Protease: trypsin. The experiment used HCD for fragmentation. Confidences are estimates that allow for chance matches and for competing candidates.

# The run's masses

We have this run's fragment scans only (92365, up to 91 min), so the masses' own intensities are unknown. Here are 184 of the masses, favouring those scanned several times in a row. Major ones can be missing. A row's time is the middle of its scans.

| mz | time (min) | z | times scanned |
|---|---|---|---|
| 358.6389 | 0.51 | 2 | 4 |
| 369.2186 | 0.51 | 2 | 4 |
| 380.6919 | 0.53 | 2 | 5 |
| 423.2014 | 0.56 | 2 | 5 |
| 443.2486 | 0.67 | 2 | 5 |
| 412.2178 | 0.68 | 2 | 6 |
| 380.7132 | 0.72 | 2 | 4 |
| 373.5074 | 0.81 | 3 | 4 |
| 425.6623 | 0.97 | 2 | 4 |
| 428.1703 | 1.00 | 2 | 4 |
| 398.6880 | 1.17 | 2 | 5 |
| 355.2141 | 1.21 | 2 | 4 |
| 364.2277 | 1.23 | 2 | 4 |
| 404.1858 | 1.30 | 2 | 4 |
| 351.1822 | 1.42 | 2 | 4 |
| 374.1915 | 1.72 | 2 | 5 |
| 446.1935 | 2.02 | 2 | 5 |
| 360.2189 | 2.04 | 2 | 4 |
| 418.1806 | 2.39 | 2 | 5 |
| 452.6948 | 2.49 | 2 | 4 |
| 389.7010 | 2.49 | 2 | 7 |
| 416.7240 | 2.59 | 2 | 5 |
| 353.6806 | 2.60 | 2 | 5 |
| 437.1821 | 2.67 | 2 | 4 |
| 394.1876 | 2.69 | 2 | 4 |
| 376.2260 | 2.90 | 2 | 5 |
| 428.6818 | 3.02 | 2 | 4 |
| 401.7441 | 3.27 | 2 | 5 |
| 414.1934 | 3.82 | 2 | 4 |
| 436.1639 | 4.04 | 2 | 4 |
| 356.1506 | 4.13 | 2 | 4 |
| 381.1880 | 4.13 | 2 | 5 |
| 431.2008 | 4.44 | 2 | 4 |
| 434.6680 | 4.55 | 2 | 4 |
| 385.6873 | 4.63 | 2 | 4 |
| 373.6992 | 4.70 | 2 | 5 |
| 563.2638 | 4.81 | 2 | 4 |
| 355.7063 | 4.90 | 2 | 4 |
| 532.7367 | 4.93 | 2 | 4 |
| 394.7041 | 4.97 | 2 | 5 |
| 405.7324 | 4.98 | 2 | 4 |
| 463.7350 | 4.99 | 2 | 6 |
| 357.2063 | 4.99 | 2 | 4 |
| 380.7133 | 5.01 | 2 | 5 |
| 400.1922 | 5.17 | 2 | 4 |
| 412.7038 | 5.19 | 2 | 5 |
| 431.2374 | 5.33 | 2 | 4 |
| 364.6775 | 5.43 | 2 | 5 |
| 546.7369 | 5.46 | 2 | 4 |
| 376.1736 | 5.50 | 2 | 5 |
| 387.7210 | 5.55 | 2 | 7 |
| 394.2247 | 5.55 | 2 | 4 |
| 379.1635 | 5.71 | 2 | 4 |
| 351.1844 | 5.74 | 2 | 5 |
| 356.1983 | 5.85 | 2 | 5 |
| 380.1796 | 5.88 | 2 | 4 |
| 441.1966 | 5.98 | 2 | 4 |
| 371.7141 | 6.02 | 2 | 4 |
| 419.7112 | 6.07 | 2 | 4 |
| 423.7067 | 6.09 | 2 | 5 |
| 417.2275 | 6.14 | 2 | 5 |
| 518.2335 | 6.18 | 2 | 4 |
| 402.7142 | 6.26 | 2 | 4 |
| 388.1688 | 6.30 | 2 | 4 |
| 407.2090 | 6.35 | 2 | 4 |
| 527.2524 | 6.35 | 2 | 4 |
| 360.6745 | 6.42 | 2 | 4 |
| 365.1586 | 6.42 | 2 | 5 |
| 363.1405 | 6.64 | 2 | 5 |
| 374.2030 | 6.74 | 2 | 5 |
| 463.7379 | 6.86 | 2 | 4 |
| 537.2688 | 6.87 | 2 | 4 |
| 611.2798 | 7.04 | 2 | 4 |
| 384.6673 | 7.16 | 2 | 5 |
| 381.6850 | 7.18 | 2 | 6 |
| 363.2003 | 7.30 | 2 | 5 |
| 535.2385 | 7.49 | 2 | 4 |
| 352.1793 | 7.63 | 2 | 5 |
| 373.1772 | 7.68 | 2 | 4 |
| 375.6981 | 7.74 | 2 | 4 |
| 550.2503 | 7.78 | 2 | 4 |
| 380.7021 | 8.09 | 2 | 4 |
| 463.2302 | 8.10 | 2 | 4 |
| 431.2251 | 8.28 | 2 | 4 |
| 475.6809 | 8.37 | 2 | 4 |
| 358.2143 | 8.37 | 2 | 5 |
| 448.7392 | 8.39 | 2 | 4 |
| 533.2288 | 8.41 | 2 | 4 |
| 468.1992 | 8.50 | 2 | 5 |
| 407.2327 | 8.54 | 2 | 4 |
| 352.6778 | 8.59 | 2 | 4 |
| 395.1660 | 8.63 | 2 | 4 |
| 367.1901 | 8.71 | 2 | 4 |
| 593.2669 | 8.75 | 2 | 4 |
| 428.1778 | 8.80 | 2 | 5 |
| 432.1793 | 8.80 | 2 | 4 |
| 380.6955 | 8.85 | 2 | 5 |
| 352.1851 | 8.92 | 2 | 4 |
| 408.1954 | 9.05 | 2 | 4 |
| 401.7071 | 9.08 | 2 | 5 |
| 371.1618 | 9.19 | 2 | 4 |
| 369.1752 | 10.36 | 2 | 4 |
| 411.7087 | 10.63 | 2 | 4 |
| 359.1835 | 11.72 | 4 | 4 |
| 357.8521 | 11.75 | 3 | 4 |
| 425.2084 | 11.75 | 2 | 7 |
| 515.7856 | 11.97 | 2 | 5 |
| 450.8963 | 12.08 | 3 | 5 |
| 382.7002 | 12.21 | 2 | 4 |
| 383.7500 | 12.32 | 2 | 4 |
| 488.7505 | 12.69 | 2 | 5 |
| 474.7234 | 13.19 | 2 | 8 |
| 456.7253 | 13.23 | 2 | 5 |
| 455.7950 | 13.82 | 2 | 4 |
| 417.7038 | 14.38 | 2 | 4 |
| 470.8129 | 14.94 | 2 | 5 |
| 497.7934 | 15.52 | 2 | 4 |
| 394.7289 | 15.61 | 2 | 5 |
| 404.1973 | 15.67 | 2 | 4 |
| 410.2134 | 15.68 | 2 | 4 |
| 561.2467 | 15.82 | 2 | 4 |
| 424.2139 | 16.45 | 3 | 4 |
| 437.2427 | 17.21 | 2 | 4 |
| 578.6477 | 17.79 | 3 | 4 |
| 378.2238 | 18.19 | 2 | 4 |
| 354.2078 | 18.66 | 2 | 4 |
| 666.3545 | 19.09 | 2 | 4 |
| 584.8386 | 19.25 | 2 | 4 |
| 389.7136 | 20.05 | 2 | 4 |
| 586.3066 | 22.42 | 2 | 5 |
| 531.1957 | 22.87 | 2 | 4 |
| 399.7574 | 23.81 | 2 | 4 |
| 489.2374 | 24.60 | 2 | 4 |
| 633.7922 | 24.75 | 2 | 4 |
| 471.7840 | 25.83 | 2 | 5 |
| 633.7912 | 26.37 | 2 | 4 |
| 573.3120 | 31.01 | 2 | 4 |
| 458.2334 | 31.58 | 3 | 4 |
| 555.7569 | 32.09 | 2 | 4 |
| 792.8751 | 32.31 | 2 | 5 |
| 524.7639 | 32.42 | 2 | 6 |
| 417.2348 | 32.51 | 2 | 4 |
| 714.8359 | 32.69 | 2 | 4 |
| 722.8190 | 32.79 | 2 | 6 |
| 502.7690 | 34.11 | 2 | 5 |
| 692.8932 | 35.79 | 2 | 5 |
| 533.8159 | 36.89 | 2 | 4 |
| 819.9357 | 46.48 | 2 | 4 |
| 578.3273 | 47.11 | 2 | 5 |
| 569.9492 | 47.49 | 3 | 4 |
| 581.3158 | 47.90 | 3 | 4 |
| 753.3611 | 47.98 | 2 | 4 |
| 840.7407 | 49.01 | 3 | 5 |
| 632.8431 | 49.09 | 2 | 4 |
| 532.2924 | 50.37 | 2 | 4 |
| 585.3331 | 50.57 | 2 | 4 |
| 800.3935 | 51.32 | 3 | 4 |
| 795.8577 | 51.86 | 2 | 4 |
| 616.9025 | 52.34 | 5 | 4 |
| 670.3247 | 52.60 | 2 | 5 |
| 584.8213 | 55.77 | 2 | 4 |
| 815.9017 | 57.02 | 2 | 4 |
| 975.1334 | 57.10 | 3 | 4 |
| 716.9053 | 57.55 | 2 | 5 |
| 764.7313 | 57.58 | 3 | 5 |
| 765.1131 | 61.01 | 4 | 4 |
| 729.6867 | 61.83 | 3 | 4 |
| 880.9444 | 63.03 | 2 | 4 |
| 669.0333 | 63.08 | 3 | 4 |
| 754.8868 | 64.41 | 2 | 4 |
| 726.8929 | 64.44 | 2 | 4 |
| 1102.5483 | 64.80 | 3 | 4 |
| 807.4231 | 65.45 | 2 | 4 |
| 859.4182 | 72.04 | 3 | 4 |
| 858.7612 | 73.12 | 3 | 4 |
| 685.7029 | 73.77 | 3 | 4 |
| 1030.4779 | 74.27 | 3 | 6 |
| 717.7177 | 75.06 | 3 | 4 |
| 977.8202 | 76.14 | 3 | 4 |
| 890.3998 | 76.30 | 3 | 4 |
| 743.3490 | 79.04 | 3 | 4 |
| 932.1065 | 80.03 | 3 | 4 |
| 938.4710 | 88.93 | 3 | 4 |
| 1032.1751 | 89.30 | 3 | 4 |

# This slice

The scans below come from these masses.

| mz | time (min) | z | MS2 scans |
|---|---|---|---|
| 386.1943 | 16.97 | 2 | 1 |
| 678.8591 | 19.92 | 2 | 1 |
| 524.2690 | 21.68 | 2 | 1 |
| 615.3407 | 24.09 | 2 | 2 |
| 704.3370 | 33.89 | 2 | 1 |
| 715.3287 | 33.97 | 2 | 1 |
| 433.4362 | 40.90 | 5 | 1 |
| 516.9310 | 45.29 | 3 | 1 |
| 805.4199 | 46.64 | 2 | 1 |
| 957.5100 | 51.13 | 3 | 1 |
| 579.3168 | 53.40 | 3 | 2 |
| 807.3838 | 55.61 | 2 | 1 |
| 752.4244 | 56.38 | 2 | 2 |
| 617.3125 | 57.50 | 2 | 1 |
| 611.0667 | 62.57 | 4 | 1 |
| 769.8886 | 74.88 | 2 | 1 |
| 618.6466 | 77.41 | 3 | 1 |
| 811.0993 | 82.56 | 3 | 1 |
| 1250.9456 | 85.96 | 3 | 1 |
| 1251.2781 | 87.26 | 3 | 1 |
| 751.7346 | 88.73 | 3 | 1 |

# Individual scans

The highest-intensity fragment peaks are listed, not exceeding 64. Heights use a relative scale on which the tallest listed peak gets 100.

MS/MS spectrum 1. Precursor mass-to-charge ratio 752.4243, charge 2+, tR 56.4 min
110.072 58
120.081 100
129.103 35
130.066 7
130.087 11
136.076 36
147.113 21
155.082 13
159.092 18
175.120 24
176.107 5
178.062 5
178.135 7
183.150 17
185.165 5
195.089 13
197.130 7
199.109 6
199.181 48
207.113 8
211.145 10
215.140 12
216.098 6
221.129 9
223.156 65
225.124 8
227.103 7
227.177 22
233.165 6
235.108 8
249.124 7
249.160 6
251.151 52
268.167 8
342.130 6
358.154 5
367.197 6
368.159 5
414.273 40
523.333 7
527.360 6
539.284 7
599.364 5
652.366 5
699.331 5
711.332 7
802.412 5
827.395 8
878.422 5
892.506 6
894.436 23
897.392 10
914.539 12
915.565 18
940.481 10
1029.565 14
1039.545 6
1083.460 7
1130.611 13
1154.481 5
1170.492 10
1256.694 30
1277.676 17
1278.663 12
Candidate sequences: {"LIFTDGTQTLGPIK": "99%"}
Ion assignments:
ion	m/z
y1	147.11
y4	414.27
y5	527.36
y9	914.54
y10	1029.57
y11	1130.61
y12	1277.68
b2	227.18
y1-H2O	129.10
y1-NH3	130.09
a2	199.18
int. LGP	268.17
F immonium	120.08
Likely co-fragmented peptide: FSVSGEGEGDATYGK, charge 2, m/z 752.33; its peaks: b2 235.11, y3 367.20, y5 539.28, y7 711.33, y11 1083.46, y12 1170.49

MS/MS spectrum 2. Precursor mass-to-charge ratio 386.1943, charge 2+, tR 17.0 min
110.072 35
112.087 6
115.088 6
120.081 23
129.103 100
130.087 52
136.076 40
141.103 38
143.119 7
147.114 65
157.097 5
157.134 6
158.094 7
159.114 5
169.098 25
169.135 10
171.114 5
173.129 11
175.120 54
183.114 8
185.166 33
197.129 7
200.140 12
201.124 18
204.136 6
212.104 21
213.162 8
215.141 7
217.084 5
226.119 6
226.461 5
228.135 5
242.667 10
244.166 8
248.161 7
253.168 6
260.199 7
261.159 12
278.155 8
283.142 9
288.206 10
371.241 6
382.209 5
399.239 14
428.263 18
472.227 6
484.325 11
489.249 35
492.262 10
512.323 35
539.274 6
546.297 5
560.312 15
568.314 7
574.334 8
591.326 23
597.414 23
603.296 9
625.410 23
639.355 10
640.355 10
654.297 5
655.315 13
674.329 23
Candidate sequences: {"PANPNMK": "95%"}
Ion assignments:
ion	m/z
y1	147.11
y2	278.16
y4	489.25
y5	603.30
y6	674.33
b2	169.10
b3	283.14
y1-H2O	129.10
y1-NH3	130.09
y4-NH3	472.23
a2	141.10

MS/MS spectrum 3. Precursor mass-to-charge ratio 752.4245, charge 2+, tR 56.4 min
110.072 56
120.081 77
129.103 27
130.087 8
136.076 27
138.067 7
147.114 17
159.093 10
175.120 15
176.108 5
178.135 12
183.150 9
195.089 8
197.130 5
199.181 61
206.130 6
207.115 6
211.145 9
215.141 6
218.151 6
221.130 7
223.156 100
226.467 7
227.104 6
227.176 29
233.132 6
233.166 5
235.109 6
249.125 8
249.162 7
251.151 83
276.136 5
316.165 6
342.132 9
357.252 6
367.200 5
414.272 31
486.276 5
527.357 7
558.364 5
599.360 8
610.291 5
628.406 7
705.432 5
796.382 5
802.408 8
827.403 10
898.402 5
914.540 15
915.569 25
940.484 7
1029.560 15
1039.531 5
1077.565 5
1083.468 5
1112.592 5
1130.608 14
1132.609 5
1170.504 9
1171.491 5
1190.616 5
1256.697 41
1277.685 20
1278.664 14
Same precursor as scan 1 and at about the same time. The peaks in common include scan 1's b2, y1, y4, y5, y9, y10, y11 and y12.
Candidate sequences: {"LIFTDGTQTLGPIK": "99%"}
Ion assignments:
ion	m/z
y1	147.11
y3	357.25
y4	414.27
y5	527.36
y6	628.41
y9	914.54
y10	1029.56
y11	1130.61
y12	1277.69
b2	227.18
y1-H2O	129.10
y1-NH3	130.09
y11-H2O	1112.59
a2	199.18
F immonium	120.08

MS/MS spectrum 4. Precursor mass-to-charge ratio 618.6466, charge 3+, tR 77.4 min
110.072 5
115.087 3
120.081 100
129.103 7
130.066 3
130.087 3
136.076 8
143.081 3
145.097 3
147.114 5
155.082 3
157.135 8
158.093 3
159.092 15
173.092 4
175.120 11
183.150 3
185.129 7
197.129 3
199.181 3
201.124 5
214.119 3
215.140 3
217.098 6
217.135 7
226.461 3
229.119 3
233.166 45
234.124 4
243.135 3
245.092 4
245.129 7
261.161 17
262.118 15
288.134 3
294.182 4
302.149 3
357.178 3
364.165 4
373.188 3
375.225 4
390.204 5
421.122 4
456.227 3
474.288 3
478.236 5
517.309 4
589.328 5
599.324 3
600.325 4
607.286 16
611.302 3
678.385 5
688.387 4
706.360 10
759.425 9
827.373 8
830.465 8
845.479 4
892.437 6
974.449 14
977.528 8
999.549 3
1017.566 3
Candidate sequences: {"FIEVPFGATWVEATMR": "90%"}
Ion assignments:
ion	m/z
y1	175.12
y5	607.29
y6	706.36
y7	892.44
b2	261.16
b3	390.20
y1-NH3	158.09
a2	233.17
int. AT-CO	145.10
int. AT-H2O	155.08
int. AT	173.09
int. VP	197.13
int. EV-CO	201.12
int. IE-CO	215.14
int. PF-CO	217.14
int. EV	229.12
int. IE	243.14
int. PF	245.13
int. TW	288.13
int. PFG	302.15
int. PFGA	373.19
F immonium	120.08
W immonium	159.09

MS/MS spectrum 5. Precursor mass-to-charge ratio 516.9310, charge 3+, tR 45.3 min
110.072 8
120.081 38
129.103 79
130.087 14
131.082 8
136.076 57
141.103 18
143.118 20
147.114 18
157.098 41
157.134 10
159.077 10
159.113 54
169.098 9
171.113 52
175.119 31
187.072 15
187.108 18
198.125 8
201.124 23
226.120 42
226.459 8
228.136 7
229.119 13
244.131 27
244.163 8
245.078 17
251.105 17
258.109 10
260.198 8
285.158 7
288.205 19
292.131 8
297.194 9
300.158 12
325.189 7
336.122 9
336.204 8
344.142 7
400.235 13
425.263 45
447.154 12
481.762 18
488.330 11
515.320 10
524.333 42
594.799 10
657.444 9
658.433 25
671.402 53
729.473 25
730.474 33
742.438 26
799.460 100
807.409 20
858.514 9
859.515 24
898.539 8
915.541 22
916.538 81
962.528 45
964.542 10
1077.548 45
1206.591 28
Candidate sequences: {"VGSVEDYGAFVHLR": "99%"}
Ion assignments:
ion	m/z
y1	175.12
y2	288.21
y3	425.26
y4	524.33
y5	671.40
y5(2+)	336.20
y6	742.44
y7	799.46
y7(2+)	400.24
y8	962.53
y8(2+)	481.76
y9	1077.55
y10	1206.59
b2	157.10
b3	244.13
y10-H2O(2+)	594.80
b3-H2O	226.12
b4-H2O	325.19
a2	129.10
int. SV-CO	159.11
int. SV-H2O	169.10
int. SV	187.11
int. VE-CO	201.12
int. VE	229.12
int. ED	245.08
int. YGA	292.13
int. DYG	336.12
H immonium	110.07
F immonium	120.08
Y immonium	136.08

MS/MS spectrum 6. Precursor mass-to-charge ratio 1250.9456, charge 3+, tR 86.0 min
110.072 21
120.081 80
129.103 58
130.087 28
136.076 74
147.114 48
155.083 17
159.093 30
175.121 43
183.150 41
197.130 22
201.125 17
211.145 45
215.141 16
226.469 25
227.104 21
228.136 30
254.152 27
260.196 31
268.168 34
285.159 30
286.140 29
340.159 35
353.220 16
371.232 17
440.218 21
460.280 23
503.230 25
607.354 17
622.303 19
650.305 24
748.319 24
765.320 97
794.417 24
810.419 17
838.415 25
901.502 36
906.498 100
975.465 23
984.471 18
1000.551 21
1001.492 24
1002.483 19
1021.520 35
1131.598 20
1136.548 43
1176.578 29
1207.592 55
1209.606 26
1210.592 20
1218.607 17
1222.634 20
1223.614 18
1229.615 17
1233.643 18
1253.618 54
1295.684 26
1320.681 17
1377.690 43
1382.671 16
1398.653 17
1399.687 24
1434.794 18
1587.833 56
Candidate sequences: {"INGLPGVGEGNDLYPGGQYFDPLGLADDPTTFAELK": "90%"}
Ion assignments:
ion	m/z
y1	147.11
y2	260.20
y4	460.28
y5	607.35
y8	906.50
y9	1021.52
y10	1136.55
y11	1207.59
y12	1320.68
y13	1377.69
y15	1587.83
y15(2+)	794.42
y22(2+)	1176.58
b2	228.14
b3	285.16
b14	1399.69
y1-H2O	129.10
y1-NH3	130.09
y3-H2O	371.23
b13-H2O	1218.61
b14-NH3	1382.67
int. PG	155.08
int. LP-CO	183.15
int. LP	211.15
int. PGV	254.15
int. GLP	268.17
int. VGE	286.14
int. PGVGE	440.22
int. PGGQY	503.23
F immonium	120.08
Y immonium	136.08

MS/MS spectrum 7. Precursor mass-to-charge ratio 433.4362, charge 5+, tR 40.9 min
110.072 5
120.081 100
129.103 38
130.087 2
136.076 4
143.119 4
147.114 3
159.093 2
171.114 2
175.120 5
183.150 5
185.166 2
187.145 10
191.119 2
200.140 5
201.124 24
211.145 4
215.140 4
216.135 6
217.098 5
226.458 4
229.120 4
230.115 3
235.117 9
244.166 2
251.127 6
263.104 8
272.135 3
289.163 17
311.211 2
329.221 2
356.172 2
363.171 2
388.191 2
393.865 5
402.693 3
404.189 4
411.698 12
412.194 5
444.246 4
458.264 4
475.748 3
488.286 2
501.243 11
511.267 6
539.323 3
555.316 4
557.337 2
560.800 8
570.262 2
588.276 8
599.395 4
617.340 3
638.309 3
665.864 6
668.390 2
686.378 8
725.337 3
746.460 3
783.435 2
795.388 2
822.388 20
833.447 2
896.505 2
Candidate sequences: {"FDISKLEPLVAKPHSPDNR": "99%"}
Ion assignments:
ion	m/z
y1	175.12
y2	289.16
y3	404.19
y4	501.24
y4(2+)	251.13
y5	588.28
y6	725.34
y6(2+)	363.17
y7	822.39
y7(2+)	411.70
y8(2+)	475.75
y9(2+)	511.27
y10(2+)	560.80
y11(2+)	617.34
y12(2+)	665.86
y12(3+)	444.25
b2	263.10
b7	833.45
y2-NH3	272.14
y5-H2O	570.26
y7-H2O(2+)	402.69
int. VA-CO	143.12
int. VA	171.11
int. PL-CO	183.15
int. AK	200.14
int. IS	201.12
int. PL	211.15
int. SK	216.14
int. DI	229.12
int. ISK-H2O	311.21
int. ISK	329.22
int. SKLE	458.26
H immonium	110.07
F immonium	120.08

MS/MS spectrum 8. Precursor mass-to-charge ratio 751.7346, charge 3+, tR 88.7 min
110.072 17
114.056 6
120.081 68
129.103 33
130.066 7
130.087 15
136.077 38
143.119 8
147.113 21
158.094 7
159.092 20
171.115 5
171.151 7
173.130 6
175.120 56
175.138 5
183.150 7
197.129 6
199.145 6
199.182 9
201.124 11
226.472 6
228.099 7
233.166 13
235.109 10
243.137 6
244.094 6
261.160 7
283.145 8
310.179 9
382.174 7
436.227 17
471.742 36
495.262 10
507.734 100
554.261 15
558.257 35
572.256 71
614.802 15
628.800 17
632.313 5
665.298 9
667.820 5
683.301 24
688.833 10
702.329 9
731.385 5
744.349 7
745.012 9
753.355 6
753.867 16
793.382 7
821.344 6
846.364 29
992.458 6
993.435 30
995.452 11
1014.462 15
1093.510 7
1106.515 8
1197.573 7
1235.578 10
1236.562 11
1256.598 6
Candidate sequences: none found

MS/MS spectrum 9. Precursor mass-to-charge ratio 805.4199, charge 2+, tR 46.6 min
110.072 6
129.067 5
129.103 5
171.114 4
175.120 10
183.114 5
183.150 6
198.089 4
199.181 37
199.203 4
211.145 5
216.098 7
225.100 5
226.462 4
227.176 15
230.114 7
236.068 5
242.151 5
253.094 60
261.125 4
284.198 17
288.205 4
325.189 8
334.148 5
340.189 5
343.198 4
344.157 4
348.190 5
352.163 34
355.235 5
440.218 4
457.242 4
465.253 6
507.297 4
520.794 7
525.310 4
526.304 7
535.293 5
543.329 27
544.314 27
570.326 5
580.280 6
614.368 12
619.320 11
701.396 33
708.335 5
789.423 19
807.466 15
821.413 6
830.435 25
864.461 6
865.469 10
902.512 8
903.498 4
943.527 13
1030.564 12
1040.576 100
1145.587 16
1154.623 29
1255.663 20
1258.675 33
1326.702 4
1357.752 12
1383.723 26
Candidate sequences: {"DHVLDQLGLGSSVGGR": "99%"}
Ion assignments:
ion	m/z
y1	175.12
y7	619.32
y9	789.42
y10	902.51
y11	1030.56
y12	1145.59
y13	1258.68
y14	1357.75
b2	253.09
b3	352.16
b4	465.25
b5	580.28
b6	708.34
b7	821.41
b3-H2O	334.15
a2	225.10
int. LGL	284.20
H immonium	110.07

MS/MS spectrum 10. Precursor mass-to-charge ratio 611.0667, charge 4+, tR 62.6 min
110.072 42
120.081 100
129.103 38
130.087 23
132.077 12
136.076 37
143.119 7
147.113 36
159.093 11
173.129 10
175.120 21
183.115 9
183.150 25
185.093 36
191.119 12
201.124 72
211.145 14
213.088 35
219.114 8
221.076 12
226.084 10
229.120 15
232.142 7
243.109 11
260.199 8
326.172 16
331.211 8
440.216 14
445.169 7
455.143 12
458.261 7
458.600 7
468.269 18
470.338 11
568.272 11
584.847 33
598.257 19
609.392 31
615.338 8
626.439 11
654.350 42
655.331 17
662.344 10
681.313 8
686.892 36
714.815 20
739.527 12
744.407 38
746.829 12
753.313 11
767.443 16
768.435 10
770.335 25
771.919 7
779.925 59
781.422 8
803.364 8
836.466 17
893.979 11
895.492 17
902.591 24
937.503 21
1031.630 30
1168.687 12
Candidate sequences: {"DPLNQSDIADGFHEYIRPLLK": "99%"}
Ion assignments:
ion	m/z
y1	147.11
y2	260.20
y4	470.34
y5	626.44
y6	739.53
y7	902.59
y8	1031.63
y9	1168.69
y9(2+)	584.85
y11(2+)	686.89
y11(3+)	458.26
y12(2+)	744.41
y13(2+)	779.93
y14(2+)	836.47
y15(2+)	893.98
y16(2+)	937.50
b2	213.09
b3	326.17
b4	440.22
b5	568.27
b7	770.34
y1-H2O	129.10
y1-NH3	130.09
b7-NH3	753.31
a2	185.09
int. PL-CO	183.15
int. DI-CO	201.12
int. PL	211.15
int. DI	229.12
int. NQ	243.11
int. NQSD	445.17
H immonium	110.07
F immonium	120.08
Y immonium	136.08

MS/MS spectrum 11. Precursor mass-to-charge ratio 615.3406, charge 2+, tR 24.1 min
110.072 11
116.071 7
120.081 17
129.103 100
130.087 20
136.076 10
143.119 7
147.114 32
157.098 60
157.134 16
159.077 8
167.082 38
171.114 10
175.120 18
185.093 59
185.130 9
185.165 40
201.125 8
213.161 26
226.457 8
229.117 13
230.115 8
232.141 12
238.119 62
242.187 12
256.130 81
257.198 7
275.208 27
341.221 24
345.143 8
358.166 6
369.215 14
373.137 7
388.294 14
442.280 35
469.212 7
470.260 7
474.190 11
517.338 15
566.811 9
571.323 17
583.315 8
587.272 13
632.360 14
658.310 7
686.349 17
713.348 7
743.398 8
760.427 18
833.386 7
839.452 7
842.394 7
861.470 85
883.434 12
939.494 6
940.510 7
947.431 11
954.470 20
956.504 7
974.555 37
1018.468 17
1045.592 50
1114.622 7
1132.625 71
Candidate sequences: {"PSALTQDELKK": "99%"}
Ion assignments:
ion	m/z
y1	147.11
y2	275.21
y3	388.29
y4	517.34
y5	632.36
y6	760.43
y7	861.47
y8	974.56
y9	1045.59
y10	1132.63
y10(2+)	566.81
b2	185.09
b3	256.13
b4	369.22
b5	470.26
b7	713.35
b8	842.39
y1-H2O	129.10
y1-NH3	130.09
y2-H2O	257.20
y6-NH3	743.40
y10-H2O	1114.62
b2-H2O	167.08
b3-H2O	238.12
a2	157.10
a4	341.22
int. AL-CO	157.13
int. SA	159.08
int. AL	185.13
int. TQ	230.12
int. LK	242.19
int. TQD	345.14
int. QDE	373.14

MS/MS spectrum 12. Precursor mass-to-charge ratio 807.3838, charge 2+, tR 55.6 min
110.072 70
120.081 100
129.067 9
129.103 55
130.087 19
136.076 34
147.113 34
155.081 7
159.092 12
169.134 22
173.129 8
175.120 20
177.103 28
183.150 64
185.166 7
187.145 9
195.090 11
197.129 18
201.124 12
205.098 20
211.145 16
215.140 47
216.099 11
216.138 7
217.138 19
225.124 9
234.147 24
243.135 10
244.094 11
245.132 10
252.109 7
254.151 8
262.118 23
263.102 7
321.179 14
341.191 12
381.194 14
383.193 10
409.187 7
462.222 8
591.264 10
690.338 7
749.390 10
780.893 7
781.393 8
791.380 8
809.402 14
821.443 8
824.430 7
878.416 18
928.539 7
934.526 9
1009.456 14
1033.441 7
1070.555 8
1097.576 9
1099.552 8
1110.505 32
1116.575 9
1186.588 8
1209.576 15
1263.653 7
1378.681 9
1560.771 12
Candidate sequences: {"NEYHNLFDFISSK": "99%"}
Ion assignments:
ion	m/z
y1	147.11
y2	234.15
y3	321.18
y9	1070.56
b2	244.09
b8	1033.44
y1-H2O	129.10
y1-NH3	130.09
y2-H2O	216.14
a2	216.10
H immonium	110.07
F immonium	120.08
Y immonium	136.08

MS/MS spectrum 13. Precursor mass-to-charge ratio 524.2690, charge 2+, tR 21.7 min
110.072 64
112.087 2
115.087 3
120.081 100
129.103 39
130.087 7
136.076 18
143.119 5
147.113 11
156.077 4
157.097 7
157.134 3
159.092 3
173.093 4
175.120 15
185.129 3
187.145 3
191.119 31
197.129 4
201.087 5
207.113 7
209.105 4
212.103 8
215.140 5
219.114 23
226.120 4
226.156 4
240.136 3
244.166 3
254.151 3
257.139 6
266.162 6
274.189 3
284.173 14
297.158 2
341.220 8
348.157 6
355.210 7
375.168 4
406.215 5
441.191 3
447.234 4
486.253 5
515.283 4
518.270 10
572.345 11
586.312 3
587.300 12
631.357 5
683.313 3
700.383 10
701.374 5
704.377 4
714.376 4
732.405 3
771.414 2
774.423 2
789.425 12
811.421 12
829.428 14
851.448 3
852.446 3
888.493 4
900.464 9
Candidate sequences: {"FAELTMAHK": "99%"}
Ion assignments:
ion	m/z
y1	147.11
y2	284.17
y3	355.21
y4	486.25
y5	587.30
y6	700.38
y7	829.43
y8	900.46
b2	219.11
b3	348.16
y1-H2O	129.10
y1-NH3	130.09
y2-H2O	266.16
y7-H2O	811.42
y7-H2O(2+)	406.22
a2	191.12
int. AE-CO	173.09
int. LT-CO	187.15
int. LT-H2O	197.13
int. AE	201.09
int. AH	209.11
int. LT	215.14
int. TMAH	441.19
H immonium	110.07
F immonium	120.08

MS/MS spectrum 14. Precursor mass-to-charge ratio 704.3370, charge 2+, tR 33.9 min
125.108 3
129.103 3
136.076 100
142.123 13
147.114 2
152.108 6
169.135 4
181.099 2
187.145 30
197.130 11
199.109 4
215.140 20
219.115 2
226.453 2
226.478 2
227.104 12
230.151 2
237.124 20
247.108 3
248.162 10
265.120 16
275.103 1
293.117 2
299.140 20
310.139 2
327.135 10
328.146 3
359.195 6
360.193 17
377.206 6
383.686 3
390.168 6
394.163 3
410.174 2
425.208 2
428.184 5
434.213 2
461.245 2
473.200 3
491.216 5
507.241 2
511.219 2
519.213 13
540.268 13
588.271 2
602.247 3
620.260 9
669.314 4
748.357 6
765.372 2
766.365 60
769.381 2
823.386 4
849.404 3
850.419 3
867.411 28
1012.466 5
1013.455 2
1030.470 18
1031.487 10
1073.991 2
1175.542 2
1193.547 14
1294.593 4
Candidate sequences: {"LTYYTPEYETK": "99%"}
Ion assignments:
ion	m/z
y1	147.11
y2	248.16
y3	377.21
y4	540.27
y5	669.31
y6	766.37
y6(2+)	383.69
y7	867.41
y7(2+)	434.21
y8	1030.47
y9	1193.55
y10	1294.59
b2	215.14
b8	1031.49
y1-H2O	129.10
y2-H2O	230.15
y3-H2O	359.20
y6-H2O	748.36
y7-H2O	849.40
y7-H2O(2+)	425.21
y8-H2O	1012.47
y9-H2O	1175.54
y9-H2O(2+)	588.27
b2-H2O	197.13
b3-H2O	360.19
b8-H2O	1013.46
a2	187.15
int. TP-H2O	181.10
int. TP	199.11
int. PE	227.10
int. TY-CO	237.12
int. TY-H2O	247.11
int. TY	265.12
int. EY-H2O	275.10
int. EY	293.12
int. YY-CO	299.14
int. YY	327.14
int. PEY	390.17
int. YET	394.16
int. TYY-H2O	410.17
int. TYY	428.18
int. YTPE	491.22
int. PEYE	519.21
int. PEYET	620.26
Y immonium	136.08

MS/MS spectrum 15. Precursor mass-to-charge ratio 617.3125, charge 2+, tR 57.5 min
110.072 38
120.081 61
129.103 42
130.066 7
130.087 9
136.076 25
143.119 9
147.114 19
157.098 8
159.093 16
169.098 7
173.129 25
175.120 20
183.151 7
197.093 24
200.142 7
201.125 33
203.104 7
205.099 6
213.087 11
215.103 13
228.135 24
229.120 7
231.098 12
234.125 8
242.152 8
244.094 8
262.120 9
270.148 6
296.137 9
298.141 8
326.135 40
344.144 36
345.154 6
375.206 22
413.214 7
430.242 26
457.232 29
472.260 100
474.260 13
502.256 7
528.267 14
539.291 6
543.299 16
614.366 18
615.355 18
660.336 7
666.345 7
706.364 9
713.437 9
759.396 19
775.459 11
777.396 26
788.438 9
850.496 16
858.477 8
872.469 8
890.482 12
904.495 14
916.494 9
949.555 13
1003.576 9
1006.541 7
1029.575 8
Candidate sequences: {"[+42.0106]-ATELAYAPPMK": "99%"}
Ion assignments:
ion	m/z
y1	147.11
y3	375.21
y4	472.26
y5	543.30
y6	706.36
y7	777.40
y8	890.48
b2	215.10
b3	344.14
b4	457.23
b5	528.27
y1-H2O	129.10
y1-NH3	130.09
b2-H2O	197.09
b3-H2O	326.14
Y immonium	136.08

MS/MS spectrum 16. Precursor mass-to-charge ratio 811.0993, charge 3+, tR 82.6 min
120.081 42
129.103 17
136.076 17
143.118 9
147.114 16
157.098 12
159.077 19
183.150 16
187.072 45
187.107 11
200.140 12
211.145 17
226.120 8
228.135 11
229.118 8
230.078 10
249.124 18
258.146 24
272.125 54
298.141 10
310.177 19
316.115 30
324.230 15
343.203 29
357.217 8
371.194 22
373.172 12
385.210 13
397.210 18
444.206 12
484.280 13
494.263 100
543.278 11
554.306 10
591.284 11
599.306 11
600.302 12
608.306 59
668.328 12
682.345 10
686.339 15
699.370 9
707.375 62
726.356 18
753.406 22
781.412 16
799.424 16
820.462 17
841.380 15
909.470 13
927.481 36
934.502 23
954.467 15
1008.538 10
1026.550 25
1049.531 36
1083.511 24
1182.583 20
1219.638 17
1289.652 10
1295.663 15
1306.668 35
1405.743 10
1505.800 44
Candidate sequences: {"VGDVIDSIQVVSGLDNLVNPSYK": "99%"}
Ion assignments:
ion	m/z
y1	147.11
y2	310.18
y3	397.21
y4	494.26
y5	608.31
y6	707.38
y7	820.46
y8	934.50
y9	1049.53
y11	1219.64
y12	1306.67
y13	1405.74
b2	157.10
b3	272.13
b4	371.19
b5	484.28
b6	599.31
b7	686.34
b8	799.42
b9	927.48
b10	1026.55
y5-NH3	591.28
y12-NH3	1289.65
b7-H2O	668.33
b8-H2O	781.41
b9-H2O	909.47
b10-H2O	1008.54
a2	129.10
int. VS	187.11
int. QV-CO	200.14
int. QV	228.14
int. ID	229.12
int. DN	230.08
int. SGL	258.15
int. VSGL	357.22
int. SGLD	373.17
int. GDVI	385.21
Y immonium	136.08

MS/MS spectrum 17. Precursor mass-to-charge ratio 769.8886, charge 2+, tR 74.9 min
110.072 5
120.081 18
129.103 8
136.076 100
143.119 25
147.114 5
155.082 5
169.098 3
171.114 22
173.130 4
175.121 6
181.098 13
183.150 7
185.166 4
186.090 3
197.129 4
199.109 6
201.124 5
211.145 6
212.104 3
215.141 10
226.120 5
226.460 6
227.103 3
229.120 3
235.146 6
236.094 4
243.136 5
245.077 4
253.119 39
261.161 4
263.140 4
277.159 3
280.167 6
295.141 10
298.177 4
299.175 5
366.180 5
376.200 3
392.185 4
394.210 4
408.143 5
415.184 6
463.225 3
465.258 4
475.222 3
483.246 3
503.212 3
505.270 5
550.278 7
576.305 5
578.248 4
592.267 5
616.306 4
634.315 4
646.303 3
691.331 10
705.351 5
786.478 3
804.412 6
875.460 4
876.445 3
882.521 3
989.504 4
Candidate sequences: {"AVEDYLLANPSIYA": "80%", "another sequence or form": "20%"}
Ion assignments:
ion	m/z
y2	253.12
b2	171.11
b4	415.18
b5	578.25
b6	691.33
b7	804.41
b8	875.46
b9	989.50
a2	143.12
int. SI-CO	173.13
int. SI	201.12
int. NP	212.10
int. VE	229.12
int. ED	245.08
int. PSI-H2O	280.17
int. PSI	298.18
int. LAN	299.18
int. DYL	392.19
int. EDY	408.14
int. DYLL	505.27
Y immonium	136.08

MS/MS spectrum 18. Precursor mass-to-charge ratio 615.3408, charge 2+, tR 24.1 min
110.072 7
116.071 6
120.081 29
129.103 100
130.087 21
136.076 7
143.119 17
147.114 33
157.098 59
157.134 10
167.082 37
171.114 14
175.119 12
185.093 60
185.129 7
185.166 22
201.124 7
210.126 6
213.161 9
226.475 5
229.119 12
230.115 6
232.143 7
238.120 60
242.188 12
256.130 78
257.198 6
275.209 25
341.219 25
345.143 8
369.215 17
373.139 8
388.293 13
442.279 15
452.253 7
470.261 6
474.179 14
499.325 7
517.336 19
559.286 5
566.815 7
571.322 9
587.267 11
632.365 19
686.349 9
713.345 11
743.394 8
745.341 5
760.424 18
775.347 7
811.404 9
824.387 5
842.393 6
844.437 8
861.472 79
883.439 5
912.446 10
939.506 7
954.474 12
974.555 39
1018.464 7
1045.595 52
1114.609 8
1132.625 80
Same precursor as scan 11 and at about the same time. Shared peaks include scan 11's y4, y5, y6, y7, y8, y9, y10 and y10(2+).
Candidate sequences: {"PSALTQDELKK": "99%"}
Ion assignments:
ion	m/z
y1	147.11
y2	275.21
y3	388.29
y4	517.34
y5	632.37
y6	760.42
y7	861.47
y8	974.56
y9	1045.60
y10	1132.63
y10(2+)	566.82
b2	185.09
b3	256.13
b4	369.22
b5	470.26
b7	713.35
b8	842.39
y1-H2O	129.10
y1-NH3	130.09
y2-H2O	257.20
y4-H2O	499.33
y6-NH3	743.39
y7-NH3	844.44
y10-H2O	1114.61
b2-H2O	167.08
b3-H2O	238.12
b5-H2O	452.25
b8-H2O	824.39
a2	157.10
a4	341.22
int. AL-CO	157.13
int. AL	185.13
int. TQ	230.12
int. LK	242.19
int. TQD	345.14
int. QDE	373.14

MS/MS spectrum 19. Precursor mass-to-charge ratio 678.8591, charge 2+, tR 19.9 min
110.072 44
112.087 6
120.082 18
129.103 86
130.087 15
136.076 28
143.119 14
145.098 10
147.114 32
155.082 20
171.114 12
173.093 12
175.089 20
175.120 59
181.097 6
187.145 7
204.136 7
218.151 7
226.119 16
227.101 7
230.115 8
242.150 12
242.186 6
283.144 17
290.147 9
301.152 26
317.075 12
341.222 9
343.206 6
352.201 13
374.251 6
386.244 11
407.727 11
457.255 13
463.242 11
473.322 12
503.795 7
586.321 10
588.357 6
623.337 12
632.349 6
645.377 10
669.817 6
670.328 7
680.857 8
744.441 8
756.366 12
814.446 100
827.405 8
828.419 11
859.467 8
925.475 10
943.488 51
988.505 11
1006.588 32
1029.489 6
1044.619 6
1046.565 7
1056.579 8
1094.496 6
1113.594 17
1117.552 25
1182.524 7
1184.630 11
Candidate sequences: {"ATAGIEPEDVAKR": "99%"}
Ion assignments:
ion	m/z
y1	175.12
y3	374.25
y4	473.32
y7	814.45
y7(2+)	407.73
y8	943.49
y9	1056.58
y10	1113.59
y11	1184.63
b2	173.09
b4	301.15
y8-H2O	925.48
y8-H2O(2+)	463.24
b2-H2O	155.08
b3-H2O	226.12
b4-H2O	283.14
a2	145.10
int. TAG	230.12
int. AGI	242.15
R-NH3 immonium	112.09

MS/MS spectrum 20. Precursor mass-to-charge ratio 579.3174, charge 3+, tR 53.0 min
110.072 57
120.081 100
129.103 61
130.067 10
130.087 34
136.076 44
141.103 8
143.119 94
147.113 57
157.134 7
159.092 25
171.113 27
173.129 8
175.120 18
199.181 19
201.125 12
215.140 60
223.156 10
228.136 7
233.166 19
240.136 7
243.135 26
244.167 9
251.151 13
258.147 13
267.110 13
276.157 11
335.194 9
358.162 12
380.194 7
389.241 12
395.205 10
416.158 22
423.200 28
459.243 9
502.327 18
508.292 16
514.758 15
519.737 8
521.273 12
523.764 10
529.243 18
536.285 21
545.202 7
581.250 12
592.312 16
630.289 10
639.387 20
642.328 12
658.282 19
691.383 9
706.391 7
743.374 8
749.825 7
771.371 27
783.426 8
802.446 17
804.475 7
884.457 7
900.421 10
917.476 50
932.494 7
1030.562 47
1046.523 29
Candidate sequences: {"AVGVEHIPELVAWSTK": "99%"}
Ion assignments:
ion	m/z
y1	147.11
y3	335.19
y4	521.27
y5	592.31
y6	691.38
y9	1030.56
y14(2+)	783.43
b2	171.11
b3	228.14
b7	706.39
b9	932.49
y1-H2O	129.10
y1-NH3	130.09
a2	143.12
int. EHI	380.19
int. GVEH	423.20
H immonium	110.07

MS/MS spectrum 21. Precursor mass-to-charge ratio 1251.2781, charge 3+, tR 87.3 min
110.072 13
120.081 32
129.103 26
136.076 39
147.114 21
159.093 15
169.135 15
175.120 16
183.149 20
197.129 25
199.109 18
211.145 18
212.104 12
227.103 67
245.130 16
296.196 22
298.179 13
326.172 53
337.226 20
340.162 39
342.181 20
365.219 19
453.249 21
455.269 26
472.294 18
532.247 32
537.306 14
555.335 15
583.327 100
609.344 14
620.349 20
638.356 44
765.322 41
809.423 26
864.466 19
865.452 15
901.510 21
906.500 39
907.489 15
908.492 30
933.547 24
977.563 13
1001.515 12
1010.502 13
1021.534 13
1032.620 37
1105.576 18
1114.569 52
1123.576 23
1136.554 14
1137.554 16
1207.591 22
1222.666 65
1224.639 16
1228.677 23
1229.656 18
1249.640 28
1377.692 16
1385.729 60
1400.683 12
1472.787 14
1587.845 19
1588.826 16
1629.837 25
Candidate sequences: {"IN[+0.9840]GLPGVGEGNDLYPGGQYFDPLGLADDPTTFAELK": "30%", "INGLPGVGEGNDLYPGGQYFDPLGLADDPTTFAELK picked at isotope +1": "20%", "INGLPGVGEGN[+0.9840]DLYPGGQYFDPLGLADDPTTFAELK": "5%", "another sequence or form": "45%"}
The 1 Da shift has two readings: isotope or deamidation.
Ion assignments (top candidate):
ion	m/z
y1	147.11
y8	906.50
y9	1021.53
y10	1136.55
y11	1207.59
y13	1377.69
y15	1587.85
b14	1400.68
y1-H2O	129.10
y14-H2O	1472.79
F immonium	120.08
Y immonium	136.08
y10+i	1137.55

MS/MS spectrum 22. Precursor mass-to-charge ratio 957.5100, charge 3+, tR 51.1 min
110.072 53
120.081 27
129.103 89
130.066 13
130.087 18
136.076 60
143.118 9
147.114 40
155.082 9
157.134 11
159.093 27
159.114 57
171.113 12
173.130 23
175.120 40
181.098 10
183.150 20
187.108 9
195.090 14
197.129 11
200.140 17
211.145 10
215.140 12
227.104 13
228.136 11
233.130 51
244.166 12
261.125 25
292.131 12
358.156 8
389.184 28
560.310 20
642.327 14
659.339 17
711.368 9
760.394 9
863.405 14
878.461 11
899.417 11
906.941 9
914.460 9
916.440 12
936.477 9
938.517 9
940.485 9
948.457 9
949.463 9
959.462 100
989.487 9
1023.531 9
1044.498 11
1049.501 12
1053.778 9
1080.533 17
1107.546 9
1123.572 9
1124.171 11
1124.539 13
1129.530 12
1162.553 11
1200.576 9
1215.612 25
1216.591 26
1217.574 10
Candidate sequences: no confident match

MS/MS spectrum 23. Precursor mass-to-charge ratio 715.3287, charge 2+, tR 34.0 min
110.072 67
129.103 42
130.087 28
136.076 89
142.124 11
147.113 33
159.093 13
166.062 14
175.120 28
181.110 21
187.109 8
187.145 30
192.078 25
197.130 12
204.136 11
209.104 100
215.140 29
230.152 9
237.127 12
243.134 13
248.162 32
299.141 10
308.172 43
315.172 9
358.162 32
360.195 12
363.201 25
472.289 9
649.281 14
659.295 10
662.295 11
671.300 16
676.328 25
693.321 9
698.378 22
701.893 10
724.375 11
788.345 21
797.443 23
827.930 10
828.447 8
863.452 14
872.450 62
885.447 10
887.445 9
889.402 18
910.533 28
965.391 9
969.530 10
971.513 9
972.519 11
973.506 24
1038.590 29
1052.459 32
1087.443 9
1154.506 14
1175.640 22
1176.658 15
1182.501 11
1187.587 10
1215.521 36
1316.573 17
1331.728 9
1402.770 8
Relative to scan 14, the neutral mass is about 21.98 Da heavier. The peaks in common include scan 14's b2, y1 and y2. Shifted by that mass: scan 14's y6 to 788.35, y7 to 889.40, y8 to 1052.46, y9 to 1215.52, y10 to 1316.57.
Candidate sequences: {"LTYYTPEYETK + a sodium ion in place of a proton (+21.982 Da) (site open)": "90%"}
Ion assignments:
ion	m/z
y1	147.11
y2	248.16
y6	788.35
y7	889.40
y8	1052.46
y9	1215.52
y10	1316.57
b2	215.14
b9	1182.50
y1-H2O	129.10
y1-NH3	130.09
y2-H2O	230.15
b2-H2O	197.13
b3-H2O	360.20
a2	187.15
a9	1154.51
Y immonium	136.08

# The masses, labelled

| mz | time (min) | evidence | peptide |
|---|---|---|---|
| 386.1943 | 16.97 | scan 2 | PANPNMK |
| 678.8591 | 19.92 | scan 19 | ATAGIEPEDVAKR |
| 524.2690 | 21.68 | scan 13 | FAELTMAHK |
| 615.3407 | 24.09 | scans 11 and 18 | PSALTQDELKK |
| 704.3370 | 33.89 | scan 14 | LTYYTPEYETK |
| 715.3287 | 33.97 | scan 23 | LTYYTPEYETK plus a sodium ion in place of a proton (+21.982 Da), site not determined |
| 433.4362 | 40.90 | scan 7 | FDISKLEPLVAKPHSPDNR |
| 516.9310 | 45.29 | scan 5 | VGSVEDYGAFVHLR |
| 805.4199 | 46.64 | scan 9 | DHVLDQLGLGSSVGGR |
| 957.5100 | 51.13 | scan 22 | unknown |
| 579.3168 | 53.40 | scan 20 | AVGVEHIPELVAWSTK |
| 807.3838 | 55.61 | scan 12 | NEYHNLFDFISSK |
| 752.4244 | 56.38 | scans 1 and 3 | LIFTDGTQTLGPIK |
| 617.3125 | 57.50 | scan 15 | [+42.0106]-ATELAYAPPMK |
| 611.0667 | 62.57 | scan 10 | DPLNQSDIADGFHEYIRPLLK |
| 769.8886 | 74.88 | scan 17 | AVEDYLLANPSIYA (uncertain) |
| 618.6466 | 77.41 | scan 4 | FIEVPFGATWVEATMR |
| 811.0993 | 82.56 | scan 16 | VGDVIDSIQVVSGLDNLVNPSYK |
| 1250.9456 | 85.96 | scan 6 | INGLPGVGEGNDLYPGGQYFDPLGLADDPTTFAELK |
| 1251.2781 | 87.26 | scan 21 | IN[+0.9840]GLPGVGEGNDLYPGGQYFDPLGLADDPTTFAELK (only a guess) |
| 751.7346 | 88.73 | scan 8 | unknown |